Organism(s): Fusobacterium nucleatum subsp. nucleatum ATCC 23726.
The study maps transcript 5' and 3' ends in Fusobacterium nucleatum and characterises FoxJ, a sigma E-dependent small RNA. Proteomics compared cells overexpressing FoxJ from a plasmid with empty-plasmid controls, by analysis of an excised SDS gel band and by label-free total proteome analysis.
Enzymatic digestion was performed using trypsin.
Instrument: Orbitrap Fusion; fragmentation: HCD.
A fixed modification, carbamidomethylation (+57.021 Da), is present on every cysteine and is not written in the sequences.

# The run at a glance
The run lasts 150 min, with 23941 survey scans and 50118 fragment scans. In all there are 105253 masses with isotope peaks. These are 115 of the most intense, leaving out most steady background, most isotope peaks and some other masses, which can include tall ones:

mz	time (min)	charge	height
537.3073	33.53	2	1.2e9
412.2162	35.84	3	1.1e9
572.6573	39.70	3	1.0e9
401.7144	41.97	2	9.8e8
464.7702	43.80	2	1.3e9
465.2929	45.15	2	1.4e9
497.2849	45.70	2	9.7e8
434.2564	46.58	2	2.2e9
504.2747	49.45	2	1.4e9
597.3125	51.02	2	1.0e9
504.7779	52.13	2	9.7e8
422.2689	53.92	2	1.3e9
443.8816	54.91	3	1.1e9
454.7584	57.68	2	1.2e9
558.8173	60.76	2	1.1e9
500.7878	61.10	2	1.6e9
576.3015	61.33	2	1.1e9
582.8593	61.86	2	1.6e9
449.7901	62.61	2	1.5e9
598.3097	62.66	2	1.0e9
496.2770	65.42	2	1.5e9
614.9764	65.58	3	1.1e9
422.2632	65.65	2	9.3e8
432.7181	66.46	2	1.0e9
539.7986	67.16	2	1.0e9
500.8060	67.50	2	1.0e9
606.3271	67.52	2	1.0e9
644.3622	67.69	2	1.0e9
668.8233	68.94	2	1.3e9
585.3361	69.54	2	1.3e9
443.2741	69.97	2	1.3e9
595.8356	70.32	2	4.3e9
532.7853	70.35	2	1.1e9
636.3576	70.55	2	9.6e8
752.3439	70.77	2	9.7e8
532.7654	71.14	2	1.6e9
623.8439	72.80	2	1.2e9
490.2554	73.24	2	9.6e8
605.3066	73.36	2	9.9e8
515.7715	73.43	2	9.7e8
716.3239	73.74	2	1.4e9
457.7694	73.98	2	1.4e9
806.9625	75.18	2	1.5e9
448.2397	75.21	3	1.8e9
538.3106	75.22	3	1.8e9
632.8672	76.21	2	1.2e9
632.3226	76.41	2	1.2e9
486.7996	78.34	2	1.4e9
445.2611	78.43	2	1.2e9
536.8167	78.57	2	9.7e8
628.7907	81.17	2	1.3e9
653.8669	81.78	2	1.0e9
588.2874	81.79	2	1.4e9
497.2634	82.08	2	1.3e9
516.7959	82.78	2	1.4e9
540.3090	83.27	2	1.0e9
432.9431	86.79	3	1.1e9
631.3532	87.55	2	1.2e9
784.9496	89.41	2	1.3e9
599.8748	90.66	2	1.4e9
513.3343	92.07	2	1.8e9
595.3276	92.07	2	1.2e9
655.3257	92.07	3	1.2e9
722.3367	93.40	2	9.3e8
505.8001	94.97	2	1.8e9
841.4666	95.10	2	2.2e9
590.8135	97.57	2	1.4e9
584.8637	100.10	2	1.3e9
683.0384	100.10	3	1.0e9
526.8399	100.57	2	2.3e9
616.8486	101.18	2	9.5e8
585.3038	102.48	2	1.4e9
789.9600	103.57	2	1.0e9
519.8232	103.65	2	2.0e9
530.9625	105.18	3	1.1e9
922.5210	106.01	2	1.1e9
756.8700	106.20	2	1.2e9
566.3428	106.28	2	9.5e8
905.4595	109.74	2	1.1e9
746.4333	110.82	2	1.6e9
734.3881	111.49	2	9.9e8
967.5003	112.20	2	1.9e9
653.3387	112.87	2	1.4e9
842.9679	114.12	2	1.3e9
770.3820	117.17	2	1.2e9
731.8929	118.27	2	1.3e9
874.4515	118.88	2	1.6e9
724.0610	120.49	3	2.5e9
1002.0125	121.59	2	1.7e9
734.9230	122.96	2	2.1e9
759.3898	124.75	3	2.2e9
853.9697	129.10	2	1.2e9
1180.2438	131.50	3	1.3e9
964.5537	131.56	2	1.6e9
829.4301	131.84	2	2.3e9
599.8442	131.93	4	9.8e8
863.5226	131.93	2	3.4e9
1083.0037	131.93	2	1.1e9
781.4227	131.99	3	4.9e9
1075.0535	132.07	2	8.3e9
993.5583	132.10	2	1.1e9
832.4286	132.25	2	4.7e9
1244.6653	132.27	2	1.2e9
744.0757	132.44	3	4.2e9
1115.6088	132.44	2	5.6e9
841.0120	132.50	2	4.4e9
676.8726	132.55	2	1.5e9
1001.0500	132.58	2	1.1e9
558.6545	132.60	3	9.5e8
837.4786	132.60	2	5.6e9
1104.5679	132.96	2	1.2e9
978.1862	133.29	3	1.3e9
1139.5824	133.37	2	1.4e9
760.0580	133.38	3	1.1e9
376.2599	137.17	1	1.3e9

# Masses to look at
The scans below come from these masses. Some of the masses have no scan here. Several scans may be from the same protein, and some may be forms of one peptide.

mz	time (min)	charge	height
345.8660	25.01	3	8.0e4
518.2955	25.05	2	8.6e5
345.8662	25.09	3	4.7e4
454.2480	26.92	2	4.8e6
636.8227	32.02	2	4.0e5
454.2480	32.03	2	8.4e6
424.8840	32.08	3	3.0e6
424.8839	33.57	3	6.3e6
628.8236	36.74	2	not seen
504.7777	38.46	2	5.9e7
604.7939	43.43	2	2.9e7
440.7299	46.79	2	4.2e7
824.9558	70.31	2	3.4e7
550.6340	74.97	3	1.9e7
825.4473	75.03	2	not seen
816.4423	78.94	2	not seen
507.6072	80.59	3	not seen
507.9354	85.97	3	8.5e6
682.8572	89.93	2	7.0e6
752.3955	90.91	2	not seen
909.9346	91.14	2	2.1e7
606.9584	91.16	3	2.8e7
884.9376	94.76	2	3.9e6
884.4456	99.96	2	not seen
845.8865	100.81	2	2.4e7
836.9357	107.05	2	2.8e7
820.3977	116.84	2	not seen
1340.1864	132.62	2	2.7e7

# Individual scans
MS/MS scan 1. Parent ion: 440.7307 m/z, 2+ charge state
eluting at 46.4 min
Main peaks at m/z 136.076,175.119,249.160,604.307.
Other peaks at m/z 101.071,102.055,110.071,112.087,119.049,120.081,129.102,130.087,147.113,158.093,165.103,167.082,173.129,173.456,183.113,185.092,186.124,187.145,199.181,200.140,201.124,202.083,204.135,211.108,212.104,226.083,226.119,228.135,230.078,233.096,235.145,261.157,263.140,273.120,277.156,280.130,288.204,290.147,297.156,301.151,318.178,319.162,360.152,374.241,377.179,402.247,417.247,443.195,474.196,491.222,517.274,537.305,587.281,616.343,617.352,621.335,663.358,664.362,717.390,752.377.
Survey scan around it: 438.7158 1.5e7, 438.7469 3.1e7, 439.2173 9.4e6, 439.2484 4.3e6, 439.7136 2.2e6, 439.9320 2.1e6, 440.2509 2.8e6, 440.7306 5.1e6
Proposed peptide: YILNSDR
P(correct): 99%
Protein: Cytidylyltransferase (spsF, D5RFG0)
Peak annotations: 112.087: imm R-17, 136.076: imm Y, 158.093: y1-17, 175.119: y1, 200.140: internal LN-28, 202.083: internal NS, 228.135: internal LN, 249.160: a2, 273.120: y2-17, 277.156: b2, 290.147: y2, 360.152: y3-17, 377.179: y3, 474.196: y4-17, 491.222: y4, 587.281: y5-17, 604.307: y5, 717.390: y6

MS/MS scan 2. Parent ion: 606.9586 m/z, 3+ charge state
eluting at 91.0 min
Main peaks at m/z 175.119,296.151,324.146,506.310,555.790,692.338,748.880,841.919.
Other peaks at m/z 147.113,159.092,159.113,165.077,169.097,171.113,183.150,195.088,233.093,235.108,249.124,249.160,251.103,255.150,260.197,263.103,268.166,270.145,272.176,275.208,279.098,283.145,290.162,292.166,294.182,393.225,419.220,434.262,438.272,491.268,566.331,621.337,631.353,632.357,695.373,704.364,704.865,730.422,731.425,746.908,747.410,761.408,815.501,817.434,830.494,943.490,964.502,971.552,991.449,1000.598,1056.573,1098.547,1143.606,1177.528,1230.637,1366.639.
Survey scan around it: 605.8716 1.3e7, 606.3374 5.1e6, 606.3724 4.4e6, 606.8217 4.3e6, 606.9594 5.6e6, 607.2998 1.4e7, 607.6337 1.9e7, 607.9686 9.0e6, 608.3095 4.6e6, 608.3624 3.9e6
Proposed peptide: YDFYSSLTFEQYKK
P(correct): 90%
Protein: Cytidylyltransferase (spsF, D5RFG0)
Peak annotations: 147.113: y1, 251.103: a2, 275.208: y2, 279.098: b2, 438.272: y3, 566.331: y4, 695.373: y5, 943.490: y7, 1056.573: y8, 1143.606: y9, 1230.637: y10

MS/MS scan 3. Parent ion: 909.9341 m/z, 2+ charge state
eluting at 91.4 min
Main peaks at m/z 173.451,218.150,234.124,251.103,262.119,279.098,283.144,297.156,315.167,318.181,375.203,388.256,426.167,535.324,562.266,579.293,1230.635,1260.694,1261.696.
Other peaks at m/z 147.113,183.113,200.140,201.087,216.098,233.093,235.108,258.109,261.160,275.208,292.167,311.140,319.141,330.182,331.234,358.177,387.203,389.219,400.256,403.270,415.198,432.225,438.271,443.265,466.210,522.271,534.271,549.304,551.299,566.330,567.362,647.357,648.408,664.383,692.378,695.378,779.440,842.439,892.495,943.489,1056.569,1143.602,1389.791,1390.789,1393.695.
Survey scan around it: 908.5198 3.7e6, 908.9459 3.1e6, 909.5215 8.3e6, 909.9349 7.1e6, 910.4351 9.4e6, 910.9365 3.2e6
The same neutral mass as scan 2, at another charge and at about the same time. Recurring here: that scan's y2, y3, y4, y5, y7, y8, y9 and y10.
Proposed peptide: YDFYSSLTFEQYKK
P(correct): 99%
Protein: Cytidylyltransferase (spsF, D5RFG0)
Peak annotations: 147.113: y1, 251.103: a2, 275.208: y2, 279.098: b2, 426.167: b3, 438.271: y3, 549.304: y4-17, 566.330: y4, 695.378: y5, 842.439: y6, 943.489: y7, 1056.569: y8, 1143.602: y9, 1230.635: y10, 1393.695: y11

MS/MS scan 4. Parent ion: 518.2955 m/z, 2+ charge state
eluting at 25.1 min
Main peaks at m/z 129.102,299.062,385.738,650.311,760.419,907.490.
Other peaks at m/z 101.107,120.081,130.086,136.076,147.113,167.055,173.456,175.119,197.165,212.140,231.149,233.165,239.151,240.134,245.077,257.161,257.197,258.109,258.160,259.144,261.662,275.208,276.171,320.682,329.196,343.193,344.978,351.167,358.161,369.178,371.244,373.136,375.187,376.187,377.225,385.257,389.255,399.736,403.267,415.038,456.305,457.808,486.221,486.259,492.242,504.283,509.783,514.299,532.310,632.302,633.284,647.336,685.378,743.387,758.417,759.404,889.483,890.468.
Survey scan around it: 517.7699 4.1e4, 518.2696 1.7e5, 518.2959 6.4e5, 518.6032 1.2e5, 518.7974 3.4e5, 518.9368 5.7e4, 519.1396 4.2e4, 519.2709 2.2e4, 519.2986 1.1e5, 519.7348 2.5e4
Proposed peptide: KFIDEQKK
P(correct): 99%
Protein: Cytidylyltransferase (spsF, D5RFG0)
Peak annotations: 101.107: a1, 120.081: imm F, 129.102: y1-18, 130.086: y1-17, 147.113: y1, 257.197: y2-18, 258.160: b2-18, 259.144: b2-17, 275.208: y2, 276.171: b2, 358.161: internal IDE, 371.244: b3-18, 373.136: internal DEQ, 376.187: internal FID, 385.257: y3-18, 389.255: b3, 403.267: y3, 486.221: internal IDEQ, 504.283: b4, 509.783: parent-17^2+, 514.299: y4-18, 532.310: y4, 647.336: y5, 760.419: y6, 889.483: b7, 890.468: y7-17, 907.490: y7

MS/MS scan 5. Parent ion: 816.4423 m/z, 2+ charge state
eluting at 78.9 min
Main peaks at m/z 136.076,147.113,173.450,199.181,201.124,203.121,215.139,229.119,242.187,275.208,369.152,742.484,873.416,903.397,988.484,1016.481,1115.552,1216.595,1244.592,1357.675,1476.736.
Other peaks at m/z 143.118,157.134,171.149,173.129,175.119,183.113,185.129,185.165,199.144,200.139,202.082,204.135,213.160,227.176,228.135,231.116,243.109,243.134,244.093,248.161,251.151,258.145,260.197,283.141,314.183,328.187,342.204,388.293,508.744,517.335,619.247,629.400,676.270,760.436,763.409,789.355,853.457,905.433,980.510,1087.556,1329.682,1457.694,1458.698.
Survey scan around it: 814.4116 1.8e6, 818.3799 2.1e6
Proposed peptide: RN(-17.03)DSYGLNIVELKK
P(correct): 70%
Lower-ranked matches: other (30%)
Protein: Cytidylyltransferase (spsF, D5RFG0), if the peptide is right
Peak annotations: 136.076: imm Y, 147.113: y1, 275.208: y2, 342.204: internal IVE, 369.152: b3, 388.293: y3, 508.744: b9^2+, 517.335: y4, 619.247: b5, 676.270: b6, 789.355: b7, 903.397: b8, 988.484: a9, 1016.481: b9, 1087.556: a10, 1115.552: b10, 1216.595: a11, 1244.592: b11, 1329.682: a12, 1357.675: b12

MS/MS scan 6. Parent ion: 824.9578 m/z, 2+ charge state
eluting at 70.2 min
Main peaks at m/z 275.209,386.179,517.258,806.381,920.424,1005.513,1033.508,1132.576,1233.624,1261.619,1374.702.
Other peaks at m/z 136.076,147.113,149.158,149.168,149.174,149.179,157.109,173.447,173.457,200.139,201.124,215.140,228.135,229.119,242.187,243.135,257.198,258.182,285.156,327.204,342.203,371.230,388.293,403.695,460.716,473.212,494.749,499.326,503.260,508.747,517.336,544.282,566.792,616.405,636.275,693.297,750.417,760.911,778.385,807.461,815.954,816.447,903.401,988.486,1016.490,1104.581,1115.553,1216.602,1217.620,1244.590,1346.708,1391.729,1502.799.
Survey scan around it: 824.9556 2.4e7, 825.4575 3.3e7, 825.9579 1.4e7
Proposed peptide: RNDSYGLNIVELKK
P(correct): 99%
Protein: Cytidylyltransferase (spsF, D5RFG0)
Peak annotations: 136.076: imm Y, 147.113: y1, 200.139: internal LN-28, 201.124: internal VE-28, 215.140: internal EL-28, 228.135: internal LN, 229.119: internal VE, 242.187: internal LK, 243.135: internal EL, 257.198: y2-18, 258.182: y2-17, 275.209: y2, 285.156: internal GLN, 327.204: internal NIV, 342.203: internal IVE, 371.230: internal ELK, 386.179: b3, 388.293: y3, 403.695: b7^2+, 460.716: b8^2+, 473.212: b4, 499.326: y4-18, 508.747: b9-17^2+, 517.258: b9^2+, 517.336: y4, 566.792: b10^2+, 616.405: y5, 636.275: b5, 693.297: b6, 778.385: a7, 806.381: b7, 815.954: parent-18^2+, 816.447: parent-17^2+, 903.401: b8-17, 920.424: b8, 1005.513: a9, 1016.490: b9-17, 1033.508: b9, 1104.581: a10, 1115.553: b10-17, 1132.576: b10, 1233.624: a11, 1244.590: b11-17, 1261.619: b11, 1346.708: a12, 1374.702: b12, 1502.799: b13

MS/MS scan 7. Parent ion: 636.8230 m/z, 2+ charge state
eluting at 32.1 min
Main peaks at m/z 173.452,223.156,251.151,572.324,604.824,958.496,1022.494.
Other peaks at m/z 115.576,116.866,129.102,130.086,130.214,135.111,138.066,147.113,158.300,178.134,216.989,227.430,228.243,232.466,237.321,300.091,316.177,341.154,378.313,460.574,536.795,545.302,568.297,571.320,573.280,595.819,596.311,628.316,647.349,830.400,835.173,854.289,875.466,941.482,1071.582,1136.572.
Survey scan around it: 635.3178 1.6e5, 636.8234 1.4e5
Proposed peptide: HIM(+15.99)LDRENTK
P(correct): 99%
Protein: Cytidylyltransferase (spsF, D5RFG0)
Peak annotations: 129.102: y1-18, 130.086: y1-17, 147.113: y1, 223.156: a2, 251.151: b2, 568.297: y9^2+, 604.824: parent-64^2+, 628.316: parent-17^2+, 647.349: y5, 875.466: y7, 958.496: y8-64, 1022.494: y8, 1071.582: y9-64

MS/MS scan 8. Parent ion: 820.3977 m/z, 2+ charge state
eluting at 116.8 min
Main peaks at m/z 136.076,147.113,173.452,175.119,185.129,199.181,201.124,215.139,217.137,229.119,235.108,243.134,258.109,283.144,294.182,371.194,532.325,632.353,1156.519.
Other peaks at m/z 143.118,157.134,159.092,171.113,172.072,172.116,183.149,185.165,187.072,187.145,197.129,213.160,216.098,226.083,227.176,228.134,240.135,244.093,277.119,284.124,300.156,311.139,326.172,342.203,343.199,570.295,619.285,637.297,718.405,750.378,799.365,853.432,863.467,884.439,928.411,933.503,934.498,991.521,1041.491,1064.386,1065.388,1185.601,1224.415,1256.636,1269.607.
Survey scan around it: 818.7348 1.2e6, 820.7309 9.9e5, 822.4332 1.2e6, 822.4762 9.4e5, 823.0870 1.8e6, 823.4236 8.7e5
Proposed peptide: AGELIDIENDFEFK
P(correct): 99%
Protein: Cytidylyltransferase (spsF, D5RFG0)
Peak annotations: 147.113: y1, 258.109: b3, 294.182: y2, 300.156: internal GEL, 342.203: internal LID, 343.199: a4, 371.194: b4, 570.295: y4, 799.365: y6, 928.411: y7, 1041.491: y8, 1156.519: y9, 1269.607: y10

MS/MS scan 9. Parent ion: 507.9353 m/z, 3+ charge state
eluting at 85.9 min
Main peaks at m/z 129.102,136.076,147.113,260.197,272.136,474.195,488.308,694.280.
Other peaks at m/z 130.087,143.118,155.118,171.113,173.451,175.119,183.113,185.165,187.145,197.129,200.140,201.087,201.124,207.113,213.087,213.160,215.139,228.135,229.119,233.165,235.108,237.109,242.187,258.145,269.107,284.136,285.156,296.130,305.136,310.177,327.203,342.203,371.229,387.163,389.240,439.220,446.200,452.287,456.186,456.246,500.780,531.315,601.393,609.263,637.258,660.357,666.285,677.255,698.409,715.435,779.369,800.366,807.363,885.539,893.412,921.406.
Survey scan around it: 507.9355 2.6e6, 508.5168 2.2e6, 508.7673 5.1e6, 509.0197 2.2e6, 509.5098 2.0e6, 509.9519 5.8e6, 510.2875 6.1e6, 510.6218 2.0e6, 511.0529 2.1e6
Proposed peptide: RN(+0.98)DSYGLNIVELK
P(correct): 99%
Protein: Cytidylyltransferase (spsF, D5RFG0)
Peak annotations: 129.102: y1-18, 130.087: y1-17, 136.076: imm Y, 143.118: internal GL-28, 147.113: y1, 171.113: internal GL, 185.165: internal IV-28, 200.140: internal LN-28, 201.124: internal VE-28, 213.160: internal IV, 228.135: internal LN, 229.119: internal VE, 242.187: y2-18, 260.197: y2, 272.136: b2, 285.156: internal GLN, 327.203: internal NIV, 342.203: internal IVE, 371.229: y3-18, 387.163: b3, 389.240: y3, 446.200: a4, 456.186: b4-18, 456.246: internal NIVE, 474.195: b4, 488.308: y4, 601.393: y5, 609.263: a5, 637.258: b5, 666.285: a6, 677.255: b6-17, 694.280: b6, 698.409: y6-17, 715.435: y6, 779.369: a7, 807.363: b7, 885.539: y8, 893.412: a8, 921.406: b8

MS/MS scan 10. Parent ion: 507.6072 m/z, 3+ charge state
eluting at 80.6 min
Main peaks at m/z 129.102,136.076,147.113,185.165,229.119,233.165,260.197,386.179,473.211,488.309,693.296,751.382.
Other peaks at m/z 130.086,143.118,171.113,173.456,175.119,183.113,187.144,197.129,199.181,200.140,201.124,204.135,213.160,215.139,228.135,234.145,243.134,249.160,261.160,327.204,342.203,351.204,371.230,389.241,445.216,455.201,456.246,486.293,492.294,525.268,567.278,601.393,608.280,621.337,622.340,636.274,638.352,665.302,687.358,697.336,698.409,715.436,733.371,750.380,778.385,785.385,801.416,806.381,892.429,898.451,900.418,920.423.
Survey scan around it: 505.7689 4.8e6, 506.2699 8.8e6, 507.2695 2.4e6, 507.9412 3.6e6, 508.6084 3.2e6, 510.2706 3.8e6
Relative to scan 9, the neutral mass is about 0.98 Da lighter. Recurring here: that scan's y1, y2, y3, y4, y5 and y6. Moved by the same mass: scan 9's b3 to 386.179, b4 to 473.211, b5 to 636.274, b6 to 693.296, b7 to 806.381.
Proposed peptide: RNDSYGLNIVELK
P(correct): 99%
Protein: Cytidylyltransferase (spsF, D5RFG0)
Peak annotations: 129.102: y1-18, 130.086: y1-17, 136.076: imm Y, 143.118: internal GL-28, 147.113: y1, 171.113: internal GL, 185.165: internal IV-28, 200.140: internal LN-28, 201.124: internal VE-28, 213.160: internal IV, 215.139: internal EL-28, 228.135: internal LN, 229.119: internal VE, 243.134: internal EL, 260.197: y2, 327.204: internal NIV, 342.203: internal IVE, 371.230: y3-18, 386.179: b3, 389.241: y3, 445.216: a4, 455.201: b4-18, 456.246: internal NIVE, 473.211: b4, 488.309: y4, 601.393: y5, 608.280: a5, 636.274: b5, 665.302: a6, 693.296: b6, 698.409: y6-17, 715.436: y6, 778.385: a7, 806.381: b7, 892.429: a8, 920.423: b8

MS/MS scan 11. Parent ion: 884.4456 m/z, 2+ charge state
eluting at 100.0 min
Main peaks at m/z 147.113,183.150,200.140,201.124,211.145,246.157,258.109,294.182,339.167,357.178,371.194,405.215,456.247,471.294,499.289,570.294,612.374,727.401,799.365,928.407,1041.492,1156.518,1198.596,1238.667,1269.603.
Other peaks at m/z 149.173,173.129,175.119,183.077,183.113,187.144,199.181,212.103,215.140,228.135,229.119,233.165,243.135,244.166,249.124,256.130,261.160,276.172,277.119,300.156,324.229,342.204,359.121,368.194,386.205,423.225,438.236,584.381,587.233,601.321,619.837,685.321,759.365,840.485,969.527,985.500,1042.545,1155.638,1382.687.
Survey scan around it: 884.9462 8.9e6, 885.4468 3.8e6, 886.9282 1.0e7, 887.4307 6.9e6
Relative to scan 8, the neutral mass is about 128.10 Da heavier. Shared peaks include that scan's y1, y2, y4, y6, y7, y8, y9 and y10. Moved by the same mass: that scan's b3 to 386.205 (b4 here), b4 to 499.289 (b5 here).
Proposed peptide: KAGELIDIENDFEFK
P(correct): 99%
Protein: Cytidylyltransferase (spsF, D5RFG0)
Peak annotations: 147.113: y1, 183.113: b2-17, 200.140: b2, 201.124: internal ID-28, 215.140: internal EL-28, 229.119: internal ID, 243.135: internal EL, 249.124: internal FE-28, 258.109: internal AGE, 276.172: y2-18, 277.119: internal FE, 294.182: y2, 300.156: internal GEL, 339.167: internal IEN-18, 342.204: internal LID, 357.178: internal IEN, 359.121: internal END, 368.194: b4-18, 371.194: internal AGEL, 386.205: b4, 405.215: y3-18, 423.225: y3, 471.294: a5, 499.289: b5, 570.294: y4, 584.381: a6, 612.374: b6, 685.321: y5, 727.401: b7, 799.365: y6, 840.485: b8, 928.407: y7, 969.527: b9, 1041.492: y8, 1156.518: y9, 1198.596: b11, 1269.603: y10, 1382.687: y11

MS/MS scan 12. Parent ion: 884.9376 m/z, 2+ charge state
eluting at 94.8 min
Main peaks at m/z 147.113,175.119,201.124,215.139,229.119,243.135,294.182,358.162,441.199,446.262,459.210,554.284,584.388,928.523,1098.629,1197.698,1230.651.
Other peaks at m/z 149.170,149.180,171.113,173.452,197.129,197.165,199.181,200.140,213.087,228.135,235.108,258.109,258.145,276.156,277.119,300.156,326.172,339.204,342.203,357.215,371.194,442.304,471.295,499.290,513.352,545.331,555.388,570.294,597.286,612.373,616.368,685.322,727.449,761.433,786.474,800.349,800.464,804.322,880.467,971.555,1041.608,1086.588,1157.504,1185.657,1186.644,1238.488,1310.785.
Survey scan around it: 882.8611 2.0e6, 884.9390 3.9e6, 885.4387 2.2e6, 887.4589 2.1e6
Compared with scan 11, the neutral mass is about 0.98 Da heavier. Shared peaks include that scan's b2, b5, b6, y1, y2, y4 and y5. Shifted by that mass: that scan's y6 to 800.349, y9 to 1157.504.
Proposed peptide: KAGELIDIEN(+0.98)DFEFK
P(correct): 90%
Protein: Cytidylyltransferase (spsF, D5RFG0)
Peak annotations: 147.113: y1, 200.140: b2, 294.182: y2, 471.295: a5, 499.290: b5, 570.294: y4, 612.373: b6, 685.322: y5, 800.349: y6, 1157.504: y9

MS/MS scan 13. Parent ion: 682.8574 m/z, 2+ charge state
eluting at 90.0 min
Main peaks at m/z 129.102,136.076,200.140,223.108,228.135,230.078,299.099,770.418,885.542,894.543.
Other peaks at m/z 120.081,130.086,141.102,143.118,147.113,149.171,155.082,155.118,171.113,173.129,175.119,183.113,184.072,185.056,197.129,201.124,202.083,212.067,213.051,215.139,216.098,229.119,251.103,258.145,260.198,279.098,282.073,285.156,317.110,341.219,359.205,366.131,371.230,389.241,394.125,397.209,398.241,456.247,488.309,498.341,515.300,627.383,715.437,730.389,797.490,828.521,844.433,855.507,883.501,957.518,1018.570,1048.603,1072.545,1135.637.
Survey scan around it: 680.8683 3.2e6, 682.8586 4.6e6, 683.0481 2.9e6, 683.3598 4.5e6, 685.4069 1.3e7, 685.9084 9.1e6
Against scan 10, this peptide measures about 156.10 Da lighter. Shared peaks include scan 10's y1, y2, y3, y4 and y6. Shifted by that mass: scan 10's b3 to 230.078 (b2 here), b4 to 317.110 (b3 here).
Proposed peptide: NDSYGLNIVELK
P(correct): 99%
Protein: Cytidylyltransferase (spsF, D5RFG0)
Peak annotations: 129.102: y1-18, 130.086: y1-17, 136.076: imm Y, 147.113: y1, 202.083: a2, 212.067: b2-18, 213.051: b2-17, 230.078: b2, 260.198: y2, 285.156: internal GLN, 299.099: b3-18, 317.110: b3, 341.219: internal LNI, 366.131: internal DSY, 371.230: y3-18, 389.241: y3, 398.241: internal GLNI, 456.247: internal NIVE, 488.309: y4, 715.437: y6, 828.521: y7, 885.542: y8, 1048.603: y9, 1135.637: y10

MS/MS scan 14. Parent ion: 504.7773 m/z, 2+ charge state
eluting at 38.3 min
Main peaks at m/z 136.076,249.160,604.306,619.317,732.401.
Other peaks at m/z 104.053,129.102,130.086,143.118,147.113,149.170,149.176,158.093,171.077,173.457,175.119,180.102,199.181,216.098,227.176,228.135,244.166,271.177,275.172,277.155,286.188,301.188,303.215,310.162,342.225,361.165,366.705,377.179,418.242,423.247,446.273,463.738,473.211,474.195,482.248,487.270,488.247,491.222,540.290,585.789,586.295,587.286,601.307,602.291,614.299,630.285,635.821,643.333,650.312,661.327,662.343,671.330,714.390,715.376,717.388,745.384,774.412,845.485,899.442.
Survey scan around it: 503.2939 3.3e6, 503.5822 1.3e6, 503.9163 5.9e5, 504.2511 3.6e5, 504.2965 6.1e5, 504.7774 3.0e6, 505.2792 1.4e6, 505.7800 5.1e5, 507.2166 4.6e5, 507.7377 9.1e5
Against scan 1, the neutral mass is about 128.09 Da heavier. Shared peaks include scan 1's b2. Shifted by that mass: that scan's y1 to 303.215 (y2 here), y2 to 418.242 (y3 here), y4 to 619.317 (y5 here), y5 to 732.401 (y6 here), y6 to 845.485 (y7 here).
Proposed peptide: YILNSDRK
P(correct): 95%
Protein: Cytidylyltransferase (spsF, D5RFG0)
Peak annotations: 129.102: y1-18, 130.086: y1-17, 136.076: imm Y, 147.113: y1, 199.181: internal IL-28, 227.176: internal IL, 228.135: internal LN, 249.160: a2, 277.155: b2, 286.188: y2-17, 303.215: y2, 310.162: y5^2+, 366.705: y6^2+, 418.242: y3, 423.247: y7^2+, 473.211: internal NSDR, 488.247: y4-17, 601.307: y5-18, 602.291: y5-17, 619.317: y5, 714.390: y6-18, 715.376: y6-17, 732.401: y6, 845.485: y7

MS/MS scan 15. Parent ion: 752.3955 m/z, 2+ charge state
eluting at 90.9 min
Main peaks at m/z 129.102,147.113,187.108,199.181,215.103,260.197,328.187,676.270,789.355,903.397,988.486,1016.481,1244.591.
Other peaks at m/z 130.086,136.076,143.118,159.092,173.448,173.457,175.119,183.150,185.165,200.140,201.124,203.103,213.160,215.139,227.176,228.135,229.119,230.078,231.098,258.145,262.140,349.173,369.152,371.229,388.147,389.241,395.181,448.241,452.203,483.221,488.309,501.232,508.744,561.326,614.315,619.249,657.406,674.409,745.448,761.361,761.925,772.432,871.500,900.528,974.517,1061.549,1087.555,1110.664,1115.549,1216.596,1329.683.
Compared with scan 10, this peptide measures about 17.02 Da lighter. Recurring here: scan 10's y1, y2, y3 and y4. Moved by the same mass: that scan's b3 to 369.152, b5 to 619.249, b6 to 676.270, b7 to 789.355, b8 to 903.397.
Proposed peptide: RN(-17.03)DSYGLNIVELK
P(correct): 70%
Lower-ranked matches: other (30%)
Protein: Cytidylyltransferase (spsF, D5RFG0), if the peptide is right
Peak annotations: 129.102: y1-18, 130.086: y1-17, 136.076: imm Y, 147.113: y1, 185.165: internal IV-28, 200.140: internal LN-28, 201.124: internal VE-28, 213.160: internal IV, 228.135: internal LN, 229.119: internal VE, 260.197: y2, 369.152: b3, 371.229: y3-18, 389.241: y3, 395.181: b7^2+, 452.203: b8^2+, 488.309: y4, 508.744: b9^2+, 619.249: b5, 676.270: b6, 761.361: a7, 789.355: b7, 903.397: b8, 988.486: a9, 1016.481: b9, 1087.555: a10, 1115.549: b10, 1216.596: a11, 1244.591: b11, 1329.683: y12-18

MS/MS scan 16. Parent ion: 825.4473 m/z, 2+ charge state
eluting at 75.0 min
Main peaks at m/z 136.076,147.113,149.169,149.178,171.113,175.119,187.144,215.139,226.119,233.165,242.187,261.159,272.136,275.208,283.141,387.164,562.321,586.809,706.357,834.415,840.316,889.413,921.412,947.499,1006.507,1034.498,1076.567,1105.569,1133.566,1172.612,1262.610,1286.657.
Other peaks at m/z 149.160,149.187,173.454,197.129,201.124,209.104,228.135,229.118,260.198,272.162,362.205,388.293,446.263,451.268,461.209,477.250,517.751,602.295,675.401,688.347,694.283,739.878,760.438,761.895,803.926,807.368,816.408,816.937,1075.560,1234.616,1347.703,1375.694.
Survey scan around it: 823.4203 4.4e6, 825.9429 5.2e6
Against scan 6, this peptide measures about 0.98 Da heavier. Shared peaks include that scan's y1, y2 and y3. Shifted by that mass, divided by the ion's charge: that scan's b3 to 387.164, b6 to 694.283, b7 to 807.368, b8 to 921.412, b8^2+ to 461.209.
Proposed peptide: RN(+0.98)DSYGLNIVELKK
P(correct): 99%
Protein: Cytidylyltransferase (spsF, D5RFG0)
Peak annotations: 136.076: imm Y, 147.113: y1, 272.136: b2, 275.208: y2, 387.164: b3, 388.293: y3, 461.209: b8^2+, 517.751: b9^2+, 688.347: b12^2+, 694.283: b6, 807.368: b7, 816.937: parent-17^2+, 921.412: b8, 1034.498: b9, 1105.569: a10, 1133.566: b10, 1234.616: a11, 1262.610: b11, 1347.703: a12, 1375.694: b12

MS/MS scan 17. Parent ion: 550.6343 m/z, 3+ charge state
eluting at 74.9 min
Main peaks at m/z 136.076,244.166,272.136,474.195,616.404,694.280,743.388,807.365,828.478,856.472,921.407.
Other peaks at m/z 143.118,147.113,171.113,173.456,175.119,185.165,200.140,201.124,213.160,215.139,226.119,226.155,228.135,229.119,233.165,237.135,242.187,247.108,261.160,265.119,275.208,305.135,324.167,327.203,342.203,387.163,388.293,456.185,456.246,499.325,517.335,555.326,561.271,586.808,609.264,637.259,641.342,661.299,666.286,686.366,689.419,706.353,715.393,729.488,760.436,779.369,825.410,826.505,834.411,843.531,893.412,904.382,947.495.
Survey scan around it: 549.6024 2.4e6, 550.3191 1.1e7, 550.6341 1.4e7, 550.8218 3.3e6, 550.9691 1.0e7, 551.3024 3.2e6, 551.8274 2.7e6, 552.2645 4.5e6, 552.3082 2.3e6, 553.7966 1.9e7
Same neutral mass as scan 16, at another charge and at about the same time. Recurring here: scan 16's b2, b3, b6, b7, b8, y1, y2 and y3.
Proposed peptide: RN(+0.98)DSYGLNIVELKK
P(correct): 99%
Protein: Cytidylyltransferase (spsF, D5RFG0)
Peak annotations: 136.076: imm Y, 143.118: internal GL-28, 147.113: y1, 171.113: internal GL, 185.165: internal IV-28, 200.140: internal LN-28, 201.124: internal VE-28, 213.160: internal IV, 228.135: internal LN, 229.119: internal VE, 242.187: internal LK, 272.136: b2, 275.208: y2, 327.203: internal NIV, 342.203: internal IVE, 387.163: b3, 388.293: y3, 456.185: b4-18, 456.246: internal NIVE, 474.195: b4, 499.325: y4-18, 517.335: y4, 609.264: a5, 616.404: y5, 637.259: b5, 666.286: a6, 694.280: b6, 729.488: y6, 743.388: b13-18^2+, 779.369: a7, 807.365: b7, 826.505: y7-17, 843.531: y7, 893.412: a8, 904.382: b8-17, 921.407: b8

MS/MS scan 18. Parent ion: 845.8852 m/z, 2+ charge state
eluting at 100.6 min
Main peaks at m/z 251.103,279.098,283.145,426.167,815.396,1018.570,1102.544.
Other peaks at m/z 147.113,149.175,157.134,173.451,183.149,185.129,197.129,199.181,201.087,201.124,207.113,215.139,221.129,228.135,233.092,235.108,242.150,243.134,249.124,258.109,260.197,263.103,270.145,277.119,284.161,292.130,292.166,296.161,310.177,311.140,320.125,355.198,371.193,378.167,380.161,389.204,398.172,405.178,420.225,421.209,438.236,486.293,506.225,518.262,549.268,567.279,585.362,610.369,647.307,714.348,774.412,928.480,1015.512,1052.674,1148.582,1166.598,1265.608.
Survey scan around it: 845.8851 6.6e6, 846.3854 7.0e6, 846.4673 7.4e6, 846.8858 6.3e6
Relative to scan 3, this peptide measures about 128.10 Da lighter. Recurring here: that scan's b2, b3 and y1. Shifted by that mass: that scan's y3 to 310.177 (y2 here), y4 to 438.236 (y3 here), y5 to 567.279 (y4 here), y6 to 714.348 (y5 here), y7 to 815.396 (y6 here).
Proposed peptide: YDFYSSLTFEQYK
P(correct): 99%
Protein: Cytidylyltransferase (spsF, D5RFG0)
Peak annotations: 147.113: y1, 197.129: internal LT-18, 201.124: internal SL, 215.139: internal LT, 221.129: internal TF-28, 235.108: internal DF-28, 249.124: internal TF, 251.103: a2, 258.109: internal EQ, 263.103: internal DF, 277.119: internal FE, 279.098: b2, 283.145: internal FY-28, 292.130: internal QY, 292.166: y2-18, 310.177: y2, 311.140: internal FY, 378.167: internal TFE, 389.204: internal SSLT, 398.172: a3, 405.178: internal FEQ, 420.225: y3-18, 421.209: y3-17, 426.167: b3, 438.236: y3, 506.225: internal TFEQ, 549.268: y4-18, 567.279: y4, 714.348: y5, 815.396: y6, 928.480: y7, 1015.512: y8, 1102.544: y9, 1265.608: y10

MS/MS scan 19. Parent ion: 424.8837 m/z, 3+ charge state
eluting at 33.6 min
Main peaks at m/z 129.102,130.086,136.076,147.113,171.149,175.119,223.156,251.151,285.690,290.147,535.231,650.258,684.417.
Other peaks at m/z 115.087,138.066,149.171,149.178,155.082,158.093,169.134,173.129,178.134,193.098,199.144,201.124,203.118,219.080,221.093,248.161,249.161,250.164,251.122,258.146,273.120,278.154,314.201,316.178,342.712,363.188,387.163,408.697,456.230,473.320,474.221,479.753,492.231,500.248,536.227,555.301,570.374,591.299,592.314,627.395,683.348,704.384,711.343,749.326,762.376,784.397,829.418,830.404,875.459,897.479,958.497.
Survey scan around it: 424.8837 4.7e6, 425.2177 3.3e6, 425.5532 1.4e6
The same neutral mass as scan 7, at another charge, but 2 min later. Recurring here: that scan's b2, y1 and y7.
Proposed peptide: HIM(+15.99)LDRENTK
P(correct): 99%
Protein: Cytidylyltransferase (spsF, D5RFG0)
Peak annotations: 129.102: y1-18, 130.086: y1-17, 147.113: y1, 223.156: a2, 248.161: y2, 251.151: b2, 456.230: b7^2+, 474.221: y4-17, 762.376: y6, 875.459: y7, 958.497: y8-64
Probably co-isolated: YGGPGLKR, 2+, precursor 424.24. Ions: 175.119: y1, 221.093: b2, 473.320: y4, 570.374: y5, 627.395: y6, 684.417: y7

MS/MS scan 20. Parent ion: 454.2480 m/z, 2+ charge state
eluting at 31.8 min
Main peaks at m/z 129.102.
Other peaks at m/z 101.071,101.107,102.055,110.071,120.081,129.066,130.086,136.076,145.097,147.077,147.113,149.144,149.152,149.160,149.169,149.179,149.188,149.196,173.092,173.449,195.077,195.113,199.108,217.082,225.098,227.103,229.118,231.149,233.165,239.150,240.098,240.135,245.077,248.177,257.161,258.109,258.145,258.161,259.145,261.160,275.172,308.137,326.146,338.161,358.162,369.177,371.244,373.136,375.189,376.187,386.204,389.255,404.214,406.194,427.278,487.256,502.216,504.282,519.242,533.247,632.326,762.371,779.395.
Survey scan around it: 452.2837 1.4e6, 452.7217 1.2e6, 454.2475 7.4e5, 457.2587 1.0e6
Against scan 4, this peptide measures about 128.09 Da lighter. The peaks in common include that scan's b3, b4 and y1. Moved by the same mass: that scan's y3 to 275.172 (y2 here), y4 to 404.214 (y3 here), y5 to 519.242 (y4 here), y6 to 632.326 (y5 here), y7 to 779.395 (y6 here).
Proposed peptide: KFIDEQK
P(correct): 99%
Protein: Cytidylyltransferase (spsF, D5RFG0)
Peak annotations: 101.071: imm Q, 101.107: a1, 102.055: imm E, 120.081: imm F, 129.102: y1-18, 130.086: y1-17, 147.113: y1, 248.177: a2, 257.161: y2-18, 258.145: y2-17, 258.161: b2-18, 259.145: b2-17, 275.172: y2, 358.162: internal IDE, 371.244: b3-18, 373.136: internal DEQ, 376.187: internal FID, 386.204: y3-18, 389.255: b3, 404.214: y3, 487.256: b4-17, 502.216: y4-17, 504.282: b4, 519.242: y4, 632.326: y5, 762.371: y6-17, 779.395: y6

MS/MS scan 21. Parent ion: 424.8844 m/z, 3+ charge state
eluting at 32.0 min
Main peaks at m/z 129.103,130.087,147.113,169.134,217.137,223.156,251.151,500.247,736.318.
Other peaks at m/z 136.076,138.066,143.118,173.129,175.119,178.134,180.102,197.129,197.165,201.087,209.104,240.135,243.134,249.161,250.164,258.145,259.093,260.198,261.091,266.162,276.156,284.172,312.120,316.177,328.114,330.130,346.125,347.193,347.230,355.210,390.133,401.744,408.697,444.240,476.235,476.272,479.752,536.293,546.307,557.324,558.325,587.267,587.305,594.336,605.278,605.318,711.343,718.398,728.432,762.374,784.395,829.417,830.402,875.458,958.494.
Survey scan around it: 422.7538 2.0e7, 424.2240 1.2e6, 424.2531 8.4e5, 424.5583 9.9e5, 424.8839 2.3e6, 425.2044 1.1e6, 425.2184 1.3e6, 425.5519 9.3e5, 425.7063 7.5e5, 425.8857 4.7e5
The same neutral mass as scan 7, at another charge and at about the same time. Recurring here: scan 7's b2, y1 and y7.
Proposed peptide: HIM(+15.99)LDRENTK
P(correct): 90%
Protein: Cytidylyltransferase (spsF, D5RFG0)
Peak annotations: 129.103: y1-18, 130.087: y1-17, 147.113: y1, 223.156: a2, 251.151: b2, 718.398: b6-64, 762.374: y6, 875.458: y7, 958.494: y8-64

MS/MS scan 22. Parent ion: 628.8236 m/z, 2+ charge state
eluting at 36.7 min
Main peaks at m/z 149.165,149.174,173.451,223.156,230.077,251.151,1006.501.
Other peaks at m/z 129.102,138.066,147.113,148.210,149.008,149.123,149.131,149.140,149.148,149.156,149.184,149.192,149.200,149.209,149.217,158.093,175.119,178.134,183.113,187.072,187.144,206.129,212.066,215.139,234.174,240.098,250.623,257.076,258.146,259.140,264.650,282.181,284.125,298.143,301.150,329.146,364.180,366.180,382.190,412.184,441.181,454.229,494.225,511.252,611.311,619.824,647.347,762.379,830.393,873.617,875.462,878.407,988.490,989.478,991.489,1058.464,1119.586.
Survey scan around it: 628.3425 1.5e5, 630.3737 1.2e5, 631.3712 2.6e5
Compared with scan 19, this peptide measures about 16.00 Da lighter. Shared peaks include that scan's b2, y1, y6 and y7.
Proposed peptide: HIMLDRENTK
P(correct): 99%
Protein: Cytidylyltransferase (spsF, D5RFG0)
Peak annotations: 129.102: y1-18, 147.113: y1, 223.156: a2, 251.151: b2, 364.180: b3-18, 382.190: b3, 619.824: parent-18^2+, 647.347: y5, 762.379: y6, 875.462: y7, 988.490: y8-18, 989.478: y8-17, 991.489: b8-18, 1006.501: y8, 1119.586: y9

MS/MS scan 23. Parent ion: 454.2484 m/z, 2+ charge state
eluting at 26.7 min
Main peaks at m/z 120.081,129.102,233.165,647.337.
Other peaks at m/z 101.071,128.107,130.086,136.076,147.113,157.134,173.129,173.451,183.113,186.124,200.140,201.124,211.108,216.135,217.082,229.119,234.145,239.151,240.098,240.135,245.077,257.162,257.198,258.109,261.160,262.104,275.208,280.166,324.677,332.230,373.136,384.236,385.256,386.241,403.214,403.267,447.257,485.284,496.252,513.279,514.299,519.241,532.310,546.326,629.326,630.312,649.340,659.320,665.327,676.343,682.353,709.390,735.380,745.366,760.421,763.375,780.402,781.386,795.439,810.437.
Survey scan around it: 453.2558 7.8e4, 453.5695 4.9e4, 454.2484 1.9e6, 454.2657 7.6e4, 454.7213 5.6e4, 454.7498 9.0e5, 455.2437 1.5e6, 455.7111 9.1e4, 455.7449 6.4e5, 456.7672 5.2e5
Compared with scan 4, the neutral mass is about 128.09 Da lighter. Recurring here: scan 4's y1, y2, y3, y4, y5 and y6. Shifted by that mass: that scan's b3 to 261.160 (b2 here).
Proposed peptide: FIDEQKK
P(correct): 99%
Protein: Cytidylyltransferase (spsF, D5RFG0)
Peak annotations: 101.071: imm Q, 120.081: imm F, 129.102: y1-18, 130.086: y1-17, 147.113: y1, 201.124: internal ID-28, 217.082: internal DE-28, 229.119: internal ID, 233.165: a2, 240.098: internal EQ-18, 245.077: internal DE, 257.162: internal QK, 257.198: y2-18, 258.109: internal EQ, 261.160: b2, 275.208: y2, 373.136: internal DEQ, 385.256: y3-18, 386.241: y3-17, 403.267: y3, 514.299: y4-18, 532.310: y4, 629.326: y5-18, 630.312: y5-17, 647.337: y5, 760.421: y6
Probably co-isolated: NIREYSK, 2+, precursor 455.24. Ions: 234.145: y2, 384.236: b3, 513.279: b4, 676.343: b5, 682.353: y5, 763.375: b6, 795.439: y6

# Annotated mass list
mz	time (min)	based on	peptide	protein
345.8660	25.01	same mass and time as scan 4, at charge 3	KFIDEQKK	spsF
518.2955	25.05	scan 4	KFIDEQKK	spsF
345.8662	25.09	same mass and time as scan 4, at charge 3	KFIDEQKK	spsF
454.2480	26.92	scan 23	FIDEQKK	spsF
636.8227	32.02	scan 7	HIM(+15.99)LDRENTK	spsF
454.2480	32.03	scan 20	KFIDEQK	spsF
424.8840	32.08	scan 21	HIM(+15.99)LDRENTK	spsF
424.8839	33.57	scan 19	HIM(+15.99)LDRENTK	spsF
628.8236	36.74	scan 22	HIMLDRENTK	spsF
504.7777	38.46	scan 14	YILNSDRK	spsF
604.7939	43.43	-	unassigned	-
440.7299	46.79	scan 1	YILNSDR	spsF
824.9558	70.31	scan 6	RNDSYGLNIVELKK	spsF
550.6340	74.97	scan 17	RN(+0.98)DSYGLNIVELKK	spsF
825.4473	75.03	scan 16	RN(+0.98)DSYGLNIVELKK	spsF
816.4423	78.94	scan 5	RN(-17.03)DSYGLNIVELKK (uncertain)	spsF, if the peptide is right
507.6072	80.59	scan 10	RNDSYGLNIVELK	spsF
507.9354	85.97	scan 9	RN(+0.98)DSYGLNIVELK	spsF
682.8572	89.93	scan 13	NDSYGLNIVELK	spsF
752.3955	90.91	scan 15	RN(-17.03)DSYGLNIVELK (uncertain)	spsF, if the peptide is right
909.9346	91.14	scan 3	YDFYSSLTFEQYKK	spsF
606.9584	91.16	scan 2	YDFYSSLTFEQYKK	spsF
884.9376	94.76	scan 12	KAGELIDIEN(+0.98)DFEFK	spsF
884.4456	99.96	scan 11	KAGELIDIENDFEFK	spsF
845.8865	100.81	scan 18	YDFYSSLTFEQYK	spsF
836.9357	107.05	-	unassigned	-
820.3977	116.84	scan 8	AGELIDIENDFEFK	spsF
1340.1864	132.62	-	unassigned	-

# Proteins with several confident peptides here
- Scans 1, 2, 3, 4, 6, 7, 8, 9, 10, 11, 12, 13, 14, 16, 17, 18, 19, 20, 21, 22 and 23: 13 peptides of Cytidylyltransferase (spsF, D5RFG0). These scans cover residues 222-252, 284-312 and 318-325 of its 595 residues. Scans 5 and 15 may belong here too.